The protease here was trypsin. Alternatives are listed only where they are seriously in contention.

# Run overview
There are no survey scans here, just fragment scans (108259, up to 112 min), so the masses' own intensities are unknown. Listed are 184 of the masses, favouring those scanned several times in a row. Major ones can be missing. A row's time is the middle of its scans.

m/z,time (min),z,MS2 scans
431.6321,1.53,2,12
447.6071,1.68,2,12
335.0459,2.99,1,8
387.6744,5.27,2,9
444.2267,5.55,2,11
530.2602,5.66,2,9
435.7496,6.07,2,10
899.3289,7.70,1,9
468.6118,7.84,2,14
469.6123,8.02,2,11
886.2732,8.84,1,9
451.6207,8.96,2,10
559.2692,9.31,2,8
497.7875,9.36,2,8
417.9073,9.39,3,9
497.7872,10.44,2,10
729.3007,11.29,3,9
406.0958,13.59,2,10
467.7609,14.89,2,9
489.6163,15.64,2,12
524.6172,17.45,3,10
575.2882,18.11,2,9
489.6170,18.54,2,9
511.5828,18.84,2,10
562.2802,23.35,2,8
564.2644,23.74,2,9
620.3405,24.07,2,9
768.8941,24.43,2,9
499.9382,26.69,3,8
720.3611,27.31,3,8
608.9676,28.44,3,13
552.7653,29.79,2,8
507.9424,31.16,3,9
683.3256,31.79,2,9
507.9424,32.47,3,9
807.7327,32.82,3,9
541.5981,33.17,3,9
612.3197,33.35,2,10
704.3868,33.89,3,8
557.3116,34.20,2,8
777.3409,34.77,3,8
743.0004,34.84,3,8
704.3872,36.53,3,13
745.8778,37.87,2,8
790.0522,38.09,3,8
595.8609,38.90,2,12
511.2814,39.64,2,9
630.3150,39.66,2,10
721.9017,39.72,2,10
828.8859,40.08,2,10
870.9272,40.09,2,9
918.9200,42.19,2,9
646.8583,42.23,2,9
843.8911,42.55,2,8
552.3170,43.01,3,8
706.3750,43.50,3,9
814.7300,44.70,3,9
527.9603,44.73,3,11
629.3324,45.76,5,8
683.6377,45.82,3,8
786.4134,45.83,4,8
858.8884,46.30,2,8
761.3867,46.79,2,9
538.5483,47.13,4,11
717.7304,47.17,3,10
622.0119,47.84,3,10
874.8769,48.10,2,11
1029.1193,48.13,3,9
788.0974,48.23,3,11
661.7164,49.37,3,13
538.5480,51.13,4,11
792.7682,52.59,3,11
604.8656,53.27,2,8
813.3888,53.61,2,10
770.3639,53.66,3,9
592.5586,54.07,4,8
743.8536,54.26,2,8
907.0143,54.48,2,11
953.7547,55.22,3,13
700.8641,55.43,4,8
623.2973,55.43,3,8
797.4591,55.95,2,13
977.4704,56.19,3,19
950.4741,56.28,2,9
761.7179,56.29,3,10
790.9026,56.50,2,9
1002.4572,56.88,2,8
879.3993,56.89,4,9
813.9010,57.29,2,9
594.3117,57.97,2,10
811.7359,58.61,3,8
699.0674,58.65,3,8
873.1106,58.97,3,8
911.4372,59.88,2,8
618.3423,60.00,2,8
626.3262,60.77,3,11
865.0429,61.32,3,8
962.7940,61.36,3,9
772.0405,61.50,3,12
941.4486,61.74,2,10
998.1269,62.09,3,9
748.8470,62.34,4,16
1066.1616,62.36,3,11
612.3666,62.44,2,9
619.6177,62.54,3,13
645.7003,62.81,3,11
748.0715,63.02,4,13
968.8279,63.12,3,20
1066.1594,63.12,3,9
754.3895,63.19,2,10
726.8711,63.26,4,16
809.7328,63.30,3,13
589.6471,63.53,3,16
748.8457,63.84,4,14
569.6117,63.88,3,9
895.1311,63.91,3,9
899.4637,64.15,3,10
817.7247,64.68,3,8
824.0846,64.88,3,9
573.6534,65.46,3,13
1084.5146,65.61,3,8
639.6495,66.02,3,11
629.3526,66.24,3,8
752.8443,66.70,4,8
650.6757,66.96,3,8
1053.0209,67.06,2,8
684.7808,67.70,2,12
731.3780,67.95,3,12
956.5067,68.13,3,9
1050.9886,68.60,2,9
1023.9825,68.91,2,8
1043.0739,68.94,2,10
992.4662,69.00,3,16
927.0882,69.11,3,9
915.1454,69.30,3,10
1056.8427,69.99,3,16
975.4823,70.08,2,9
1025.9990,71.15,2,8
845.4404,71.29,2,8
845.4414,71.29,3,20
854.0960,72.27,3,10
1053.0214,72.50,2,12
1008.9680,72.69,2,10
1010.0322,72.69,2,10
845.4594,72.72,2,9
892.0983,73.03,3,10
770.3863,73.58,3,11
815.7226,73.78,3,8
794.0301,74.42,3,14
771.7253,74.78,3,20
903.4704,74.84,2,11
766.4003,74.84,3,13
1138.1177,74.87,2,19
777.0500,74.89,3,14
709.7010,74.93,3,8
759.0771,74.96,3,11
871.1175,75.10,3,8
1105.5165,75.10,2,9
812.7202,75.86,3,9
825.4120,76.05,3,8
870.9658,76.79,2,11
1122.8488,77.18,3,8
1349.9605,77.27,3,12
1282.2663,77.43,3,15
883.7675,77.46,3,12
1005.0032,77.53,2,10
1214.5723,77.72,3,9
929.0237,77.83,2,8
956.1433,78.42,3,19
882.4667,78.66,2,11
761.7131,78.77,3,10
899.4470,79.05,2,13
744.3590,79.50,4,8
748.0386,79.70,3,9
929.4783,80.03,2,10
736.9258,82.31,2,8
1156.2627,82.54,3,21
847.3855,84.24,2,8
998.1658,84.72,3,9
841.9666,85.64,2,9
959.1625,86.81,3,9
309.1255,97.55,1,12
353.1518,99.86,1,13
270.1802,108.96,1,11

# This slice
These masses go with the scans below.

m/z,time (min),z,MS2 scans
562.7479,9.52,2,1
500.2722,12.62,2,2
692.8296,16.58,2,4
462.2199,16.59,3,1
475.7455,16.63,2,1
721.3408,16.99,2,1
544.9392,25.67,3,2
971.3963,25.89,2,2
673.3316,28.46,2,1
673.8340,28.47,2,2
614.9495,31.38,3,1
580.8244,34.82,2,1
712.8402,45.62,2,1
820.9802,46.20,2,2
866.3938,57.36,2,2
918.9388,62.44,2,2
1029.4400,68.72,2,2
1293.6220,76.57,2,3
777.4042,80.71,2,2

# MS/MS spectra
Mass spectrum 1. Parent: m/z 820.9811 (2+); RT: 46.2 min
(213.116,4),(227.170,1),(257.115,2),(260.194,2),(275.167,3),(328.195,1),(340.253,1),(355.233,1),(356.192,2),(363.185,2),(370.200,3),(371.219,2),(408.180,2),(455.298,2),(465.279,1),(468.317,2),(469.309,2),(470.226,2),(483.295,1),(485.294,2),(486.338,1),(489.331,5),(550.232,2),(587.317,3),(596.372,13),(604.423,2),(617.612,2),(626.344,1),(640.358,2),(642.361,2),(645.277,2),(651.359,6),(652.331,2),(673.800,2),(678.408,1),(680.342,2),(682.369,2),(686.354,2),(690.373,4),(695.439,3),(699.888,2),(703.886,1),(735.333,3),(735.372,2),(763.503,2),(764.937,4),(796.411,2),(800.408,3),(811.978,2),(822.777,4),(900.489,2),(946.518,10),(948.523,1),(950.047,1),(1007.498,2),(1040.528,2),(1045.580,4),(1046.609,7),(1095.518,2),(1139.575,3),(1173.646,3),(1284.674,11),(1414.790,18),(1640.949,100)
Ranking: no confident match

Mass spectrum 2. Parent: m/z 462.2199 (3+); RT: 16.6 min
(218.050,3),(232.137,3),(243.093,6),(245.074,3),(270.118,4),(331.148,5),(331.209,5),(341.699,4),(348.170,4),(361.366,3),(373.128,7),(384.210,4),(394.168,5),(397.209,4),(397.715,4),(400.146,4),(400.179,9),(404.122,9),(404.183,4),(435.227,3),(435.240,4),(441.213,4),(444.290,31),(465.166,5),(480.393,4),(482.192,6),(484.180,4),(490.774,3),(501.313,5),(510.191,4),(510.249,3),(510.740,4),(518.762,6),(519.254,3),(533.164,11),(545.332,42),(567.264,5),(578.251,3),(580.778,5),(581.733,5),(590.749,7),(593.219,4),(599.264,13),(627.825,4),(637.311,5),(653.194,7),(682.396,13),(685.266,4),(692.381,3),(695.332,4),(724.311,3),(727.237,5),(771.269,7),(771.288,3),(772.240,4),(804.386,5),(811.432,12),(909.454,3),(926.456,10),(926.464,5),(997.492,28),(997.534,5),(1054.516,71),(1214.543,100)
Ranking:
  GLC(cam)GADEHTIVGR, probability 99%
Fragment annotation: 232.137 [y2], 245.074 [internal-DE], 331.209 [y3], 341.699 [y6++], 373.128 [internal-GADE], 397.209 [y7-H2O++], 397.715 [y7-NH3++], 444.290 [y4], 518.762 [y10-H2O++], 519.254 [y10-NH3++], 545.332 [y5], 599.264 [y11-NH3++], 682.396 [y6], 685.266 [b7-H2O], 811.432 [y7], 926.464 [y8], 997.492 [y9], 1054.516 [y10], 1214.543 [y11]

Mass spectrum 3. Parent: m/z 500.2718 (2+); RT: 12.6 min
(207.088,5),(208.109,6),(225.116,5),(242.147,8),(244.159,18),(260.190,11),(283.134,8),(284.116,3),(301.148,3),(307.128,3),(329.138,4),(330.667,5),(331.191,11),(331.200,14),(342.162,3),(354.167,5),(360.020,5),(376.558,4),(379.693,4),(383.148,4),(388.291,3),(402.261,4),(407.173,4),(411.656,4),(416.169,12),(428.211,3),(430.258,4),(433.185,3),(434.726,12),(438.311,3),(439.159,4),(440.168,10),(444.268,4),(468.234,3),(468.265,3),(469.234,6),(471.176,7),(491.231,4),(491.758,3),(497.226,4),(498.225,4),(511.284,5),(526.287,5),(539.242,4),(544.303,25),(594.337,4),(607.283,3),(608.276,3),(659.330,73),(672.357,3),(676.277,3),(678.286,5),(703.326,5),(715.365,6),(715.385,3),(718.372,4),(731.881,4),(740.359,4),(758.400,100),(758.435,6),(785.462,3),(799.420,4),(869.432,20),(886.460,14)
Ranking:
  IQVDGGVSPK, probability 99%
Fragment annotation: 242.147 [b2], 244.159 [y2], 301.148 [internal-GGVS], 331.200 [y3], 430.258 [y4], 434.726 [y9-H2O++], 491.758 [precursor-NH3++], 526.287 [y6-H2O], 544.303 [y6], 659.330 [y7], 758.400 [y8], 869.432 [y9-NH3], 886.460 [y9]

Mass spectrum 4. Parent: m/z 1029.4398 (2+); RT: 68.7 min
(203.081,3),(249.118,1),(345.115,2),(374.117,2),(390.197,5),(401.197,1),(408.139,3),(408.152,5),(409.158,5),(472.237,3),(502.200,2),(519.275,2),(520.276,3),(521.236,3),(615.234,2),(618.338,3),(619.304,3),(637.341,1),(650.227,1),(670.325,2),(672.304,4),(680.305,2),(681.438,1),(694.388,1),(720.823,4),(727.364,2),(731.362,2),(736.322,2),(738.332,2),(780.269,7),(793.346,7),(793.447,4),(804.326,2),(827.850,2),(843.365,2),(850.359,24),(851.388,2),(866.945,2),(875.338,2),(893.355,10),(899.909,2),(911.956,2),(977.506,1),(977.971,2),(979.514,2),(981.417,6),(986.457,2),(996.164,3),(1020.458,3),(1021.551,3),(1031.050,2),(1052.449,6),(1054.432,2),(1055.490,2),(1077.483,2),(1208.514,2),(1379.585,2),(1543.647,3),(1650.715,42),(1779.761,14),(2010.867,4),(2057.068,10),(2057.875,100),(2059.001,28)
Ranking:
  MFEPDC(cam)IIAMGGGSAMDAGK, probability 99%
Fragment annotation: 390.197 [y4], 408.152 [b3], 521.236 [y5], 670.325 [internal-PDC(cam)IIA], 736.322 [y8], 780.269 [b6], 793.346 [y9], 850.359 [y10], 875.338 [b7-H2O], 893.355 [b7], 981.417 [y11], 1020.458 [precursor-H2O++], 1052.449 [y12], 1077.483 [b9], 1208.514 [b10], 1379.585 [b13], 1650.715 [y17], 1779.761 [y18], 2057.875 [precursor]

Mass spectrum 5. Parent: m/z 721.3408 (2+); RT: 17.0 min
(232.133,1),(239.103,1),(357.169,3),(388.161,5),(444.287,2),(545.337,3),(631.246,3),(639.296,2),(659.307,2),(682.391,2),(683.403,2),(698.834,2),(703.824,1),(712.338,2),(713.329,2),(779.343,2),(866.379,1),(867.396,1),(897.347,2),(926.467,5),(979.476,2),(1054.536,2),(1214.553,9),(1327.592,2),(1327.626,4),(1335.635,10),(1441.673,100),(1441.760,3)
Against scan 2, the neutral mass is about 57.03 Da heavier. The peaks in common include that scan's y4, y5, y6, y8, y10 and y11.
Ranking:
  (cam)-GLC(cam)GADEHTIVGR, probability 85%
Fragment annotation: 388.161 [b3], 444.287 [y4], 545.337 [y5], 631.246 [b6], 682.391 [y6], 712.338 [precursor-H2O++], 897.347 [b8], 926.467 [y8], 979.476 [y9-H2O], 1054.536 [y10], 1214.553 [y11], 1327.626 [y12], 1441.673 [precursor]

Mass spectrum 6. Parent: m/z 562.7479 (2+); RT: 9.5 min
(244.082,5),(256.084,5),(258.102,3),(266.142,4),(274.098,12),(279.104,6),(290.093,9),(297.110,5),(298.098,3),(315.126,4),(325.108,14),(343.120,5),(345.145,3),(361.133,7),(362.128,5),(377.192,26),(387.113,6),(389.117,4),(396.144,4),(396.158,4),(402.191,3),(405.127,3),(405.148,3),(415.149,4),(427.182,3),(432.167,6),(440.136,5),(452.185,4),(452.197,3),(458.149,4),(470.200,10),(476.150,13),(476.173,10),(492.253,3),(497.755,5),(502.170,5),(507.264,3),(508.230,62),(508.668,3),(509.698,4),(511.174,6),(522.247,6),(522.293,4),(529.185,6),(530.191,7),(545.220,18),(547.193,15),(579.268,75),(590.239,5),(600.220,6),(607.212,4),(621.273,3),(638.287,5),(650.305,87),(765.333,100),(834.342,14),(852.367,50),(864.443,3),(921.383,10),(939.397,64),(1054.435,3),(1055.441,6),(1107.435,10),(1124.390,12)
Ranking: unknown

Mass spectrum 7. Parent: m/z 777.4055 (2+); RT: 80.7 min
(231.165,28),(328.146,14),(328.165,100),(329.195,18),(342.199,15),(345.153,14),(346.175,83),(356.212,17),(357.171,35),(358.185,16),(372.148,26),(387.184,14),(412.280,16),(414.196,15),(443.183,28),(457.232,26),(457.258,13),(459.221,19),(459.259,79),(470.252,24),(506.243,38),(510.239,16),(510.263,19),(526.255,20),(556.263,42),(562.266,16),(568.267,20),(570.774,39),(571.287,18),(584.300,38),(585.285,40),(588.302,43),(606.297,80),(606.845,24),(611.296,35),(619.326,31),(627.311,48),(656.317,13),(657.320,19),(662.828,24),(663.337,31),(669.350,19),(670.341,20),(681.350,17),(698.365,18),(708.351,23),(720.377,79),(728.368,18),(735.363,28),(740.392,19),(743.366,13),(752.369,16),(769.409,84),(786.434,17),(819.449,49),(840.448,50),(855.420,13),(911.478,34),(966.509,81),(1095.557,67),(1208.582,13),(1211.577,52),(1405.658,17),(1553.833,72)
Ranking:
  MTLIEFVTITEEK, probability 99%
Fragment annotation: 328.165 [b3-H2O], 346.175 [b3], 387.184 [y3-H2O], 459.259 [b4], 506.243 [y4], 588.302 [b5], 619.326 [y5], 720.377 [y6], 735.363 [b6], 819.449 [y7], 966.509 [y8], 1095.557 [y9]

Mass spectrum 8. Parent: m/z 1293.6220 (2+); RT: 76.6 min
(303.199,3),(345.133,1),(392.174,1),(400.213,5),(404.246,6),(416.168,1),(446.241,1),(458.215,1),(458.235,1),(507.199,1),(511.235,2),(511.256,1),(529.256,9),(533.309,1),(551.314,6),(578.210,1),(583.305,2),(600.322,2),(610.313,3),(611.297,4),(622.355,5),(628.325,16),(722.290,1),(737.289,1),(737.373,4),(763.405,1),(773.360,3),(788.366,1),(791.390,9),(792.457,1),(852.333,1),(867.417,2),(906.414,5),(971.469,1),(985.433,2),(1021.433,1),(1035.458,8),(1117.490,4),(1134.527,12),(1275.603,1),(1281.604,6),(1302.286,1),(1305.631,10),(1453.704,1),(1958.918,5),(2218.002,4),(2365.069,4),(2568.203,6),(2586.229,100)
Ranking:
  ALNTEVYDEVFPVENEDAFTVGK, probability 90%
Fragment annotation: 303.199 [y3], 400.213 [b4], 404.246 [y4], 511.256 [b5-H2O], 529.256 [b5], 533.309 [y5-H2O], 551.314 [y5], 610.313 [b6-H2O], 611.297 [b6-NH3], 622.355 [y6], 628.325 [b6], 737.373 [y7], 791.390 [b7], 906.414 [b8], 1035.458 [b9], 1117.490 [b10-NH3], 1134.527 [b10], 1281.604 [b11], 1305.631 [y12], 1958.918 [y17], 2365.069 [b21-H2O]

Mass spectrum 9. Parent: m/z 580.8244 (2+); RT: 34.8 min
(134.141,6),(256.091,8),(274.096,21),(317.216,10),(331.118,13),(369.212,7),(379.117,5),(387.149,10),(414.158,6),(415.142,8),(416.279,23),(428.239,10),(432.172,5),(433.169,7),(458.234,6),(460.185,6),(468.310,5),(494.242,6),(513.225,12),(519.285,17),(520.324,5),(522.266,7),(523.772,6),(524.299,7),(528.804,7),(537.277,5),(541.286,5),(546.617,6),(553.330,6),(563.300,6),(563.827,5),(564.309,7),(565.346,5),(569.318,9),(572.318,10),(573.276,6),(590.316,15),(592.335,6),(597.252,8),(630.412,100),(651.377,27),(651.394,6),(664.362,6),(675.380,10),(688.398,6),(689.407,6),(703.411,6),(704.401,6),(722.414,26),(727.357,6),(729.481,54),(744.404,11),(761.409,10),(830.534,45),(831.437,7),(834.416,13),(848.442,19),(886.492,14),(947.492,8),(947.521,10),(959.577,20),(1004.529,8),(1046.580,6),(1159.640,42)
Ranking:
  SNETVTIVGLK, probability 99%
Fragment annotation: 317.216 [y3], 331.118 [b3], 414.158 [b4-H2O], 415.142 [b4-NH3], 416.279 [y4], 432.172 [b4], 513.225 [b5-H2O], 528.804 [y10-NH3++], 572.318 [precursor-NH3++], 630.412 [y6], 727.357 [b7-H2O], 729.481 [y7], 830.534 [y8], 959.577 [y9]

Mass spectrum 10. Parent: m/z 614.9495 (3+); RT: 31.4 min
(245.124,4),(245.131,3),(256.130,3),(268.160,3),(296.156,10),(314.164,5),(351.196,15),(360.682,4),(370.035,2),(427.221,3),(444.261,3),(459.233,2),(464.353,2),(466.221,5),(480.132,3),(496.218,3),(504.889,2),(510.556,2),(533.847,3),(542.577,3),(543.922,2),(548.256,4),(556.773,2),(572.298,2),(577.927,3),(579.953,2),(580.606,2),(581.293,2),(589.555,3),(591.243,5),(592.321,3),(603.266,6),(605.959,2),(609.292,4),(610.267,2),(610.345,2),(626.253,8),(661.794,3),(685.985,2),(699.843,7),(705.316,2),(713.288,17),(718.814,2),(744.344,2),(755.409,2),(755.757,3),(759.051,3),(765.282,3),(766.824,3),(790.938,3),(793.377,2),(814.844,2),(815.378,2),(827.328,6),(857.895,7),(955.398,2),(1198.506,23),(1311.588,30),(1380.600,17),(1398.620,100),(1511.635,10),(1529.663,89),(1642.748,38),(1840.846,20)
Ranking:
  EALMSLKDQNSC(cam)DFGK, probability 99%
Fragment annotation: 245.131 [internal-LM], 296.156 [b3-H2O], 314.164 [b3], 351.196 [y3], 466.221 [y4], 510.556 [y13+++], 548.256 [y14+++], 556.773 [b10-H2O++], 591.243 [y10-NH3++], 609.292 [b11++], 626.253 [y5], 713.288 [y6], 755.409 [b7-H2O], 827.328 [y7], 955.398 [y8], 1198.506 [y10], 1311.588 [y11], 1380.600 [y12-H2O], 1398.620 [y12], 1511.635 [y13-H2O], 1529.663 [y13], 1642.748 [y14]

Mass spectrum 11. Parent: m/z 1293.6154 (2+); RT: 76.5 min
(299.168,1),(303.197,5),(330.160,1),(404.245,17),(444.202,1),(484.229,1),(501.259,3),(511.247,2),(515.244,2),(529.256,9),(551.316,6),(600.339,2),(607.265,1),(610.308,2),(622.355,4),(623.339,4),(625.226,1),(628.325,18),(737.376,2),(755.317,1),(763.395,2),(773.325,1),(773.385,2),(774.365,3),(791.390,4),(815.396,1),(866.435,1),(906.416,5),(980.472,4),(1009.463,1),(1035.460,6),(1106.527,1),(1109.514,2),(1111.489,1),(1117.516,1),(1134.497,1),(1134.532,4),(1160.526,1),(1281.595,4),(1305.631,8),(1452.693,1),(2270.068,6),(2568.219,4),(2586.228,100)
Same precursor as scan 8 and at about the same time. Recurring here: scan 8's b10, b11, y3, y4, y5, y6, y7 and y12.
Ranking:
  ALNTEVYDEVFPVENEDAFTVGK, probability 99%
Fragment annotation: 299.168 [b3], 303.197 [y3], 404.245 [y4], 511.247 [b5-H2O], 529.256 [b5], 551.316 [y5], 610.308 [b6-H2O], 622.355 [y6], 628.325 [b6], 737.376 [y7], 763.395 [a7], 773.385 [b7-H2O], 774.365 [b7-NH3], 791.390 [b7], 866.435 [y8], 906.416 [b8], 980.472 [y9], 1035.460 [b9], 1106.527 [a10], 1109.514 [y10], 1117.516 [b10-NH3], 1134.532 [b10], 1281.595 [b11], 1305.631 [y12], 1452.693 [y13], 2270.068 [y20-H2O], 2586.228 [precursor]

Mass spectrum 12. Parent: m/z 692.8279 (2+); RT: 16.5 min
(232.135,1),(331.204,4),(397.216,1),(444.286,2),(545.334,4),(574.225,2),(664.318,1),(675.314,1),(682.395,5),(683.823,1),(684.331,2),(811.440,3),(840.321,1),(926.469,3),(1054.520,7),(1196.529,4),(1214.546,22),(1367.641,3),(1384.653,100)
Same neutral mass as scan 2, at another charge and at about the same time. Recurring here: that scan's y3, y4, y5, y6, y7, y8, y10 and y11.
Ranking:
  GLC(cam)GADEHTIVGR, probability 99%
Fragment annotation: 232.135 [y2], 331.204 [y3], 397.216 [y7-H2O++], 444.286 [y4], 545.334 [y5], 574.225 [b6], 664.318 [y12++], 682.395 [y6], 683.823 [precursor-H2O++], 684.331 [precursor-H2O++ iso1], 811.440 [y7], 840.321 [b8], 926.469 [y8], 1054.520 [y10], 1196.529 [y11-H2O], 1214.546 [y11], 1384.653 [precursor]

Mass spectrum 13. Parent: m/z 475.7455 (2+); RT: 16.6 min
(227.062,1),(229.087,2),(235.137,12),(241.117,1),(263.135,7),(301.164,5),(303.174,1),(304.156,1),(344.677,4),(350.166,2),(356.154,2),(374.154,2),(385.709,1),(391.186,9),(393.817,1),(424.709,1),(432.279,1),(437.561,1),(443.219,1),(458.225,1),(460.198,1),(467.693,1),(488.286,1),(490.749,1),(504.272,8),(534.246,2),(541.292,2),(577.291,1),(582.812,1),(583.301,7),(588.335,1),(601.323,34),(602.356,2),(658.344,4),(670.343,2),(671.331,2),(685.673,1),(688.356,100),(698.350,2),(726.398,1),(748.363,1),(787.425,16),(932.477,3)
Ranking:
  YVSPLSER, probability 99%
Fragment annotation: 235.137 [a2], 263.135 [b2], 301.164 [y5++], 304.156 [y2], 344.677 [y6++], 350.166 [b3], 374.154 [y3-NH3], 391.186 [y3], 504.272 [y4], 583.301 [y5-H2O], 601.323 [y5], 670.343 [y6-H2O], 671.331 [y6-NH3], 688.356 [y6], 787.425 [y7]

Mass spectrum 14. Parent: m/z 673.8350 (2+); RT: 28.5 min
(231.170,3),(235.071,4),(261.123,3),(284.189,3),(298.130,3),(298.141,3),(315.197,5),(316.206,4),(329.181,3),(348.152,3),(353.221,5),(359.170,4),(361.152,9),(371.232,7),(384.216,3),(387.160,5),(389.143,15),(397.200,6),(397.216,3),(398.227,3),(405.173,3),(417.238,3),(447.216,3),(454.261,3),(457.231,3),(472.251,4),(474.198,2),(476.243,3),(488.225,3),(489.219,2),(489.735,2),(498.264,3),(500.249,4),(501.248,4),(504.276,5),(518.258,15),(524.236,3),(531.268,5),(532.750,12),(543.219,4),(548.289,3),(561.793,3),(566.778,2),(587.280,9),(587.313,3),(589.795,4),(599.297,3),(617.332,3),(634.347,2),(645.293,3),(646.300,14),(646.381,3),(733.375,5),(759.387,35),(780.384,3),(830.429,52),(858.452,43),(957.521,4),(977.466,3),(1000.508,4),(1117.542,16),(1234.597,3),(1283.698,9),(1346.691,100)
Ranking:
  IDC(cam)VVIDSEPAK isolated at M+1, probability 99%
Fragment annotation: 315.197 [y3], 359.170 [internal-C(cam)VV], 361.152 [a3], 389.143 [b3], 474.198 [internal-DC(cam)VV], 488.225 [b4], 531.268 [y5], 587.280 [b5], 646.300 [y6], 759.387 [y7], 858.452 [y8], 957.521 [y9], 1117.542 [y10]

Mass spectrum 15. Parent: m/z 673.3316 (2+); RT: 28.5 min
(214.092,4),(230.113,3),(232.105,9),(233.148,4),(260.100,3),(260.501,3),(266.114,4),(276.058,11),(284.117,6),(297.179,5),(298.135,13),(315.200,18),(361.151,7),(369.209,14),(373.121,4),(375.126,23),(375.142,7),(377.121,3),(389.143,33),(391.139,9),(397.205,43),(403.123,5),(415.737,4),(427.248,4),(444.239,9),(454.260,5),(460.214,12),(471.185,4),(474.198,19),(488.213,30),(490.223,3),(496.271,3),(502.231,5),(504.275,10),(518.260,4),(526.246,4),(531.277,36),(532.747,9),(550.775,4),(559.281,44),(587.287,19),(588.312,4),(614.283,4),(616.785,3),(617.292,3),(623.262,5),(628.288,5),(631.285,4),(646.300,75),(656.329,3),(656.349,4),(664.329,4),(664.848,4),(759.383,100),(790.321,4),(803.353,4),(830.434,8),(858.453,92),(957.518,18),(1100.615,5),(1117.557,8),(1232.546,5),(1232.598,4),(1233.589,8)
Ranking:
  IDC(cam)VVIDSEPAK, probability 99%
Fragment annotation: 298.135 [internal-EPA], 315.200 [y3], 361.151 [a3], 389.143 [b3], 444.239 [y4], 474.198 [internal-DC(cam)VV], 488.213 [b4], 531.277 [y5], 550.775 [y10-NH3++], 559.281 [y10++], 587.287 [b5], 616.785 [y11++], 628.288 [y6-H2O], 646.300 [y6], 664.329 [precursor-H2O++], 759.383 [y7], 858.453 [y8], 957.518 [y9], 1117.557 [y10], 1232.598 [y11]

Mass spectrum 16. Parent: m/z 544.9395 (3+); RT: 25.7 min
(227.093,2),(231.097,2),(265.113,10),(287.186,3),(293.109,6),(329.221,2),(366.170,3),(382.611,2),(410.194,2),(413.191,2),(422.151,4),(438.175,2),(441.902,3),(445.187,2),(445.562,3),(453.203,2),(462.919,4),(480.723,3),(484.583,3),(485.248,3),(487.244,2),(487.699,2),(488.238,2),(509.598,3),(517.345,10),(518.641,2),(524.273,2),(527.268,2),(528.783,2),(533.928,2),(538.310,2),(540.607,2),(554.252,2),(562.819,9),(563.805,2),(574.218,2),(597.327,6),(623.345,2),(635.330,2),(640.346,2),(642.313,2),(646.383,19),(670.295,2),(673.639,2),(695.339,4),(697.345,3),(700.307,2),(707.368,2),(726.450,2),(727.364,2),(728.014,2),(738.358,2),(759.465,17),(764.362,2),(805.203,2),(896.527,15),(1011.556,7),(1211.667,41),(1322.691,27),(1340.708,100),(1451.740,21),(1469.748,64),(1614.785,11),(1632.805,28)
Ranking:
  YEESLDHLETLKR, probability 99%
Fragment annotation: 231.097 [internal-ET], 265.113 [a2], 293.109 [b2], 422.151 [b3], 445.187 [internal-ESLD], 453.203 [internal-SLDH], 517.345 [y4], 562.819 [y9++], 597.327 [y10-H2O++], 646.383 [y5], 759.465 [y6], 896.527 [y7], 1011.556 [y8], 1211.667 [y10], 1322.691 [y11-H2O], 1340.708 [y11], 1451.740 [y12-H2O], 1469.748 [y12], 1632.805 [precursor]

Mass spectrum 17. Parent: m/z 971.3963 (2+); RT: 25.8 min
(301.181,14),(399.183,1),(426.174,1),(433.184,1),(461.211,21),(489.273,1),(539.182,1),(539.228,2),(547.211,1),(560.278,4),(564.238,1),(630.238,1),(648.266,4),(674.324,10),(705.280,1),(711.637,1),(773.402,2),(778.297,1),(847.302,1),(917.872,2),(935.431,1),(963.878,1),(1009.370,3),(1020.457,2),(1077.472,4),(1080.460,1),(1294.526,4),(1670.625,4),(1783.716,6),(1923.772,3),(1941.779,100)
Ranking:
  SALDC(cam)TGC(cam)GSC(cam)VNVC(cam)PGK, probability 99%
Fragment annotation: 301.181 [y3], 461.211 [y4], 547.211 [b5], 560.278 [y5], 630.238 [b6-H2O], 648.266 [b6], 674.324 [y6], 705.280 [b7], 773.402 [y7], 778.297 [y14++], 847.302 [b8-H2O], 1009.370 [b10], 1020.457 [y9], 1077.472 [y10], 1294.526 [y12], 1670.625 [y15], 1783.716 [y16], 1941.779 [precursor]

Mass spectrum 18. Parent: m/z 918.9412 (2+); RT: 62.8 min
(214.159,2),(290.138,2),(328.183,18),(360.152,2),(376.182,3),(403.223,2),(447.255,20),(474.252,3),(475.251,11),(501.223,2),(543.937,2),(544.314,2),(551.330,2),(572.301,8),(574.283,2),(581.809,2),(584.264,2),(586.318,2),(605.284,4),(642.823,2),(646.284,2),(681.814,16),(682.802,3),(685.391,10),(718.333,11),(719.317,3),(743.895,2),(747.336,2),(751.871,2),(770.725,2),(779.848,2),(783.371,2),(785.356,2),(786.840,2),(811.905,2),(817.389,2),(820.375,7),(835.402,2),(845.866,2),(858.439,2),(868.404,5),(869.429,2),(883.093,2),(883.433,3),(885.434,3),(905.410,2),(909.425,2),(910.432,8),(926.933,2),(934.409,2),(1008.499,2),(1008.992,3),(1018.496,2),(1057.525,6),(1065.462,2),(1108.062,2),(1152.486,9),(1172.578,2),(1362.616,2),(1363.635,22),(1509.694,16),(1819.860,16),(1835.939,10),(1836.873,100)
Ranking:
  VIDFPISNMTNSDIDR, probability 99%
Fragment annotation: 290.138 [y2], 328.183 [b3], 360.152 [internal-DFP], 376.182 [internal-IDF], 403.223 [y3], 447.255 [a4], 475.251 [b4], 501.223 [y4-NH3], 572.301 [b5], 605.284 [y5], 681.814 [y12++], 685.391 [b6], 719.317 [y6], 820.375 [y7], 869.429 [b8-NH3], 910.432 [precursor-NH3++], 1065.462 [y9], 1152.486 [y10], 1362.616 [y12], 1509.694 [y13], 1836.873 [precursor]

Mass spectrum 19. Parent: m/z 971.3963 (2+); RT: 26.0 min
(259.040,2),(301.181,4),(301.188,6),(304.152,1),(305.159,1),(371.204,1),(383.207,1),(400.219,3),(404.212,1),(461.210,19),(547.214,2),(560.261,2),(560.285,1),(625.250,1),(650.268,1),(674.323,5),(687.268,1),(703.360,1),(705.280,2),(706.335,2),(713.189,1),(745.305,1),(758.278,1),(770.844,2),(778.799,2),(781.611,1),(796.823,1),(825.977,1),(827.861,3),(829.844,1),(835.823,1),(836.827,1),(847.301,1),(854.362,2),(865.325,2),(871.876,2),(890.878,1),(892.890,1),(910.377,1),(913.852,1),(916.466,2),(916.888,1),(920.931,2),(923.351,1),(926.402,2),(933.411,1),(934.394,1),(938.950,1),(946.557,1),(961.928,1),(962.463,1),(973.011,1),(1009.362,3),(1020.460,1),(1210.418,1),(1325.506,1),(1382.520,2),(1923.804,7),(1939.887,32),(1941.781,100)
Same precursor as scan 17 and at about the same time. The peaks in common include scan 17's b5, b7, b10, y3, y4, y5, y6 and y9.
Ranking:
  SALDC(cam)TGC(cam)GSC(cam)VNVC(cam)PGK, probability 99%
Fragment annotation: 301.188 [y3], 461.210 [y4], 547.214 [b5], 560.285 [y5], 674.323 [y6], 687.268 [b7-H2O], 705.280 [b7], 835.823 [y15++], 847.301 [b8-H2O], 865.325 [b8], 933.411 [y8], 1009.362 [b10], 1020.460 [y9], 1382.520 [b13], 1941.781 [precursor]

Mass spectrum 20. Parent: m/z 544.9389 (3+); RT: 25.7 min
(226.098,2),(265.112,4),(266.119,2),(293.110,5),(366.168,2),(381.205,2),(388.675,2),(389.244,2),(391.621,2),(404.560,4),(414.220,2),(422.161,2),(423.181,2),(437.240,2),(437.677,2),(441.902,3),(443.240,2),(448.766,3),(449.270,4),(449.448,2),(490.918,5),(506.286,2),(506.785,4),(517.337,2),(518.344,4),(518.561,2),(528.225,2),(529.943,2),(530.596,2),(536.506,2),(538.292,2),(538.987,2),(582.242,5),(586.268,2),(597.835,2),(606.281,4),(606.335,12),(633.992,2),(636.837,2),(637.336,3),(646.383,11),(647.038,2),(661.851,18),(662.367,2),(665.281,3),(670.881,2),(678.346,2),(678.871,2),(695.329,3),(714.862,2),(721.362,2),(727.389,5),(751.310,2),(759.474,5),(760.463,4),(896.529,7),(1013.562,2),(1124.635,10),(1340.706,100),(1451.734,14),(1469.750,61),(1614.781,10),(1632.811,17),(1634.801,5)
The same precursor as scan 16 and at about the same time. The peaks in common include scan 16's b2, b3, y4, y5, y6, y7, y11 and y12.
Ranking:
  YEESLDHLETLKR, probability 99%
Fragment annotation: 265.112 [a2], 293.110 [b2], 404.560 [y10+++], 422.161 [b3], 437.677 [b7++], 448.766 [y7++], 506.286 [y8++], 517.337 [y4], 597.835 [y10-NH3++], 606.335 [y10++], 646.383 [y5], 661.851 [y11-H2O++], 759.474 [y6], 896.529 [y7], 1124.635 [y9], 1340.706 [y11], 1451.734 [y12-H2O], 1469.750 [y12], 1632.811 [precursor]

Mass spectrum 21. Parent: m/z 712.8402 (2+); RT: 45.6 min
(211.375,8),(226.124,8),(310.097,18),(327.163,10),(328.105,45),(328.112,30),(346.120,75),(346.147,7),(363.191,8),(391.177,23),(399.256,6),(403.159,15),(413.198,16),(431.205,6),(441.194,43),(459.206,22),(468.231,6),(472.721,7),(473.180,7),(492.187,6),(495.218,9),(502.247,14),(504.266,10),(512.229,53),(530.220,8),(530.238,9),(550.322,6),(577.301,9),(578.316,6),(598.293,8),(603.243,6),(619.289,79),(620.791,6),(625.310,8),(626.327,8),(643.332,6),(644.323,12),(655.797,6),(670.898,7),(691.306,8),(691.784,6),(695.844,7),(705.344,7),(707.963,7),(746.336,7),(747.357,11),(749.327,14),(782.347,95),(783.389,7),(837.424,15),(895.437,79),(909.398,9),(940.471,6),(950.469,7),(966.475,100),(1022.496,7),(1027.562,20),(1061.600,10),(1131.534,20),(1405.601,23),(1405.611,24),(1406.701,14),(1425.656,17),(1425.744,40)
Ranking:
  ESEIALYDIDEK, probability 99%
Fragment annotation: 328.112 [b3-H2O], 346.120 [b3], 391.177 [y3], 441.194 [b4-H2O], 459.206 [b4], 502.247 [a5], 504.266 [y4], 512.229 [b5-H2O], 530.238 [b5], 619.289 [y5], 625.310 [b6-H2O], 643.332 [b6], 782.347 [y6], 895.437 [y7], 966.475 [y8], 1131.534 [b10-H2O]

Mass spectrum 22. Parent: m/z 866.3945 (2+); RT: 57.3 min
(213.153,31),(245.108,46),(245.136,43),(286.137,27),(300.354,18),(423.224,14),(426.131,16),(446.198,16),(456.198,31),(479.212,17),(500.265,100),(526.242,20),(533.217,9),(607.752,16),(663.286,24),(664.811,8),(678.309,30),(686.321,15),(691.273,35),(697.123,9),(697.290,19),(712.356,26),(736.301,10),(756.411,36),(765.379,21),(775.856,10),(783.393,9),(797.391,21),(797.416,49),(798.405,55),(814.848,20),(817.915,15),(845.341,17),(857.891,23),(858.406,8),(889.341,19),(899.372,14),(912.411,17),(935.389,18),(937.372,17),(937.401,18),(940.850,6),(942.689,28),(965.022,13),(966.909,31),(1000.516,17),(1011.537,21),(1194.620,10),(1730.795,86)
Ranking:
  ITGLDPAEPC(cam)FQGTPE, probability 70%
Fragment annotation: 245.108 [y2], 286.137 [internal-GLD], 500.265 [b5], 533.217 [internal-PC(cam)FQ], 678.309 [y6], 797.416 [b8], 857.891 [precursor-NH3++], 935.389 [y8]

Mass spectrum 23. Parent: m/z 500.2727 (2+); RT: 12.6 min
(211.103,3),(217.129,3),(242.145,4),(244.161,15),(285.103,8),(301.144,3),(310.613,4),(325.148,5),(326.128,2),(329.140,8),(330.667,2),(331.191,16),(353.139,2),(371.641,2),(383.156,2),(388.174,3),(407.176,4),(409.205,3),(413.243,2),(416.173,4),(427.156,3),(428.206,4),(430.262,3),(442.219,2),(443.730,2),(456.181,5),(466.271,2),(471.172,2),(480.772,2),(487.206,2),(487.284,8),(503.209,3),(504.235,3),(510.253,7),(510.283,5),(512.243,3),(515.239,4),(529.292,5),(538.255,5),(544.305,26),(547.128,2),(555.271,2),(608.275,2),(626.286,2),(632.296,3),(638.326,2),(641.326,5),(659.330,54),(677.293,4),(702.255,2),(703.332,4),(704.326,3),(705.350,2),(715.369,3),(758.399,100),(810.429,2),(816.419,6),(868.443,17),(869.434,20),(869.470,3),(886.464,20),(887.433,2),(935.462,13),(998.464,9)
The same precursor as scan 3 and at about the same time. The peaks in common include that scan's b2, y2, y4, y6, y7, y8 and y9.
Ranking:
  IQVDGGVSPK, probability 99%
Fragment annotation: 242.145 [b2], 244.161 [y2], 329.140 [internal-VDGG], 430.262 [y4], 443.730 [y9++], 487.284 [y5], 544.305 [y6], 641.326 [y7-H2O], 659.330 [y7], 758.399 [y8], 868.443 [y9-H2O], 869.434 [y9-NH3], 886.464 [y9]

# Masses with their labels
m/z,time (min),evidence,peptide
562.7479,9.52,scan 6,no label
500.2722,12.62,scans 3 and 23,IQVDGGVSPK
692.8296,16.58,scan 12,GLC(cam)GADEHTIVGR
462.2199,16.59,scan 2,GLC(cam)GADEHTIVGR
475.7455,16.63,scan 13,YVSPLSER
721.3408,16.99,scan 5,(cam)-GLC(cam)GADEHTIVGR
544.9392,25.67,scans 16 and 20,YEESLDHLETLKR
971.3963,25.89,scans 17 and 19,SALDC(cam)TGC(cam)GSC(cam)VNVC(cam)PGK
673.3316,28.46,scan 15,IDC(cam)VVIDSEPAK
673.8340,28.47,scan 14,IDC(cam)VVIDSEPAK isolated at M+1
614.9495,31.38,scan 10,EALMSLKDQNSC(cam)DFGK
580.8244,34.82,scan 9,SNETVTIVGLK
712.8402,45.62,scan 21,ESEIALYDIDEK
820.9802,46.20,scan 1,no label
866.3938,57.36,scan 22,ITGLDPAEPC(cam)FQGTPE (uncertain)
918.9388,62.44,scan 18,VIDFPISNMTNSDIDR
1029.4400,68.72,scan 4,MFEPDC(cam)IIAMGGGSAMDAGK
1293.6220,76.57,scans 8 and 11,ALNTEVYDEVFPVENEDAFTVGK
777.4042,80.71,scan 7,MTLIEFVTITEEK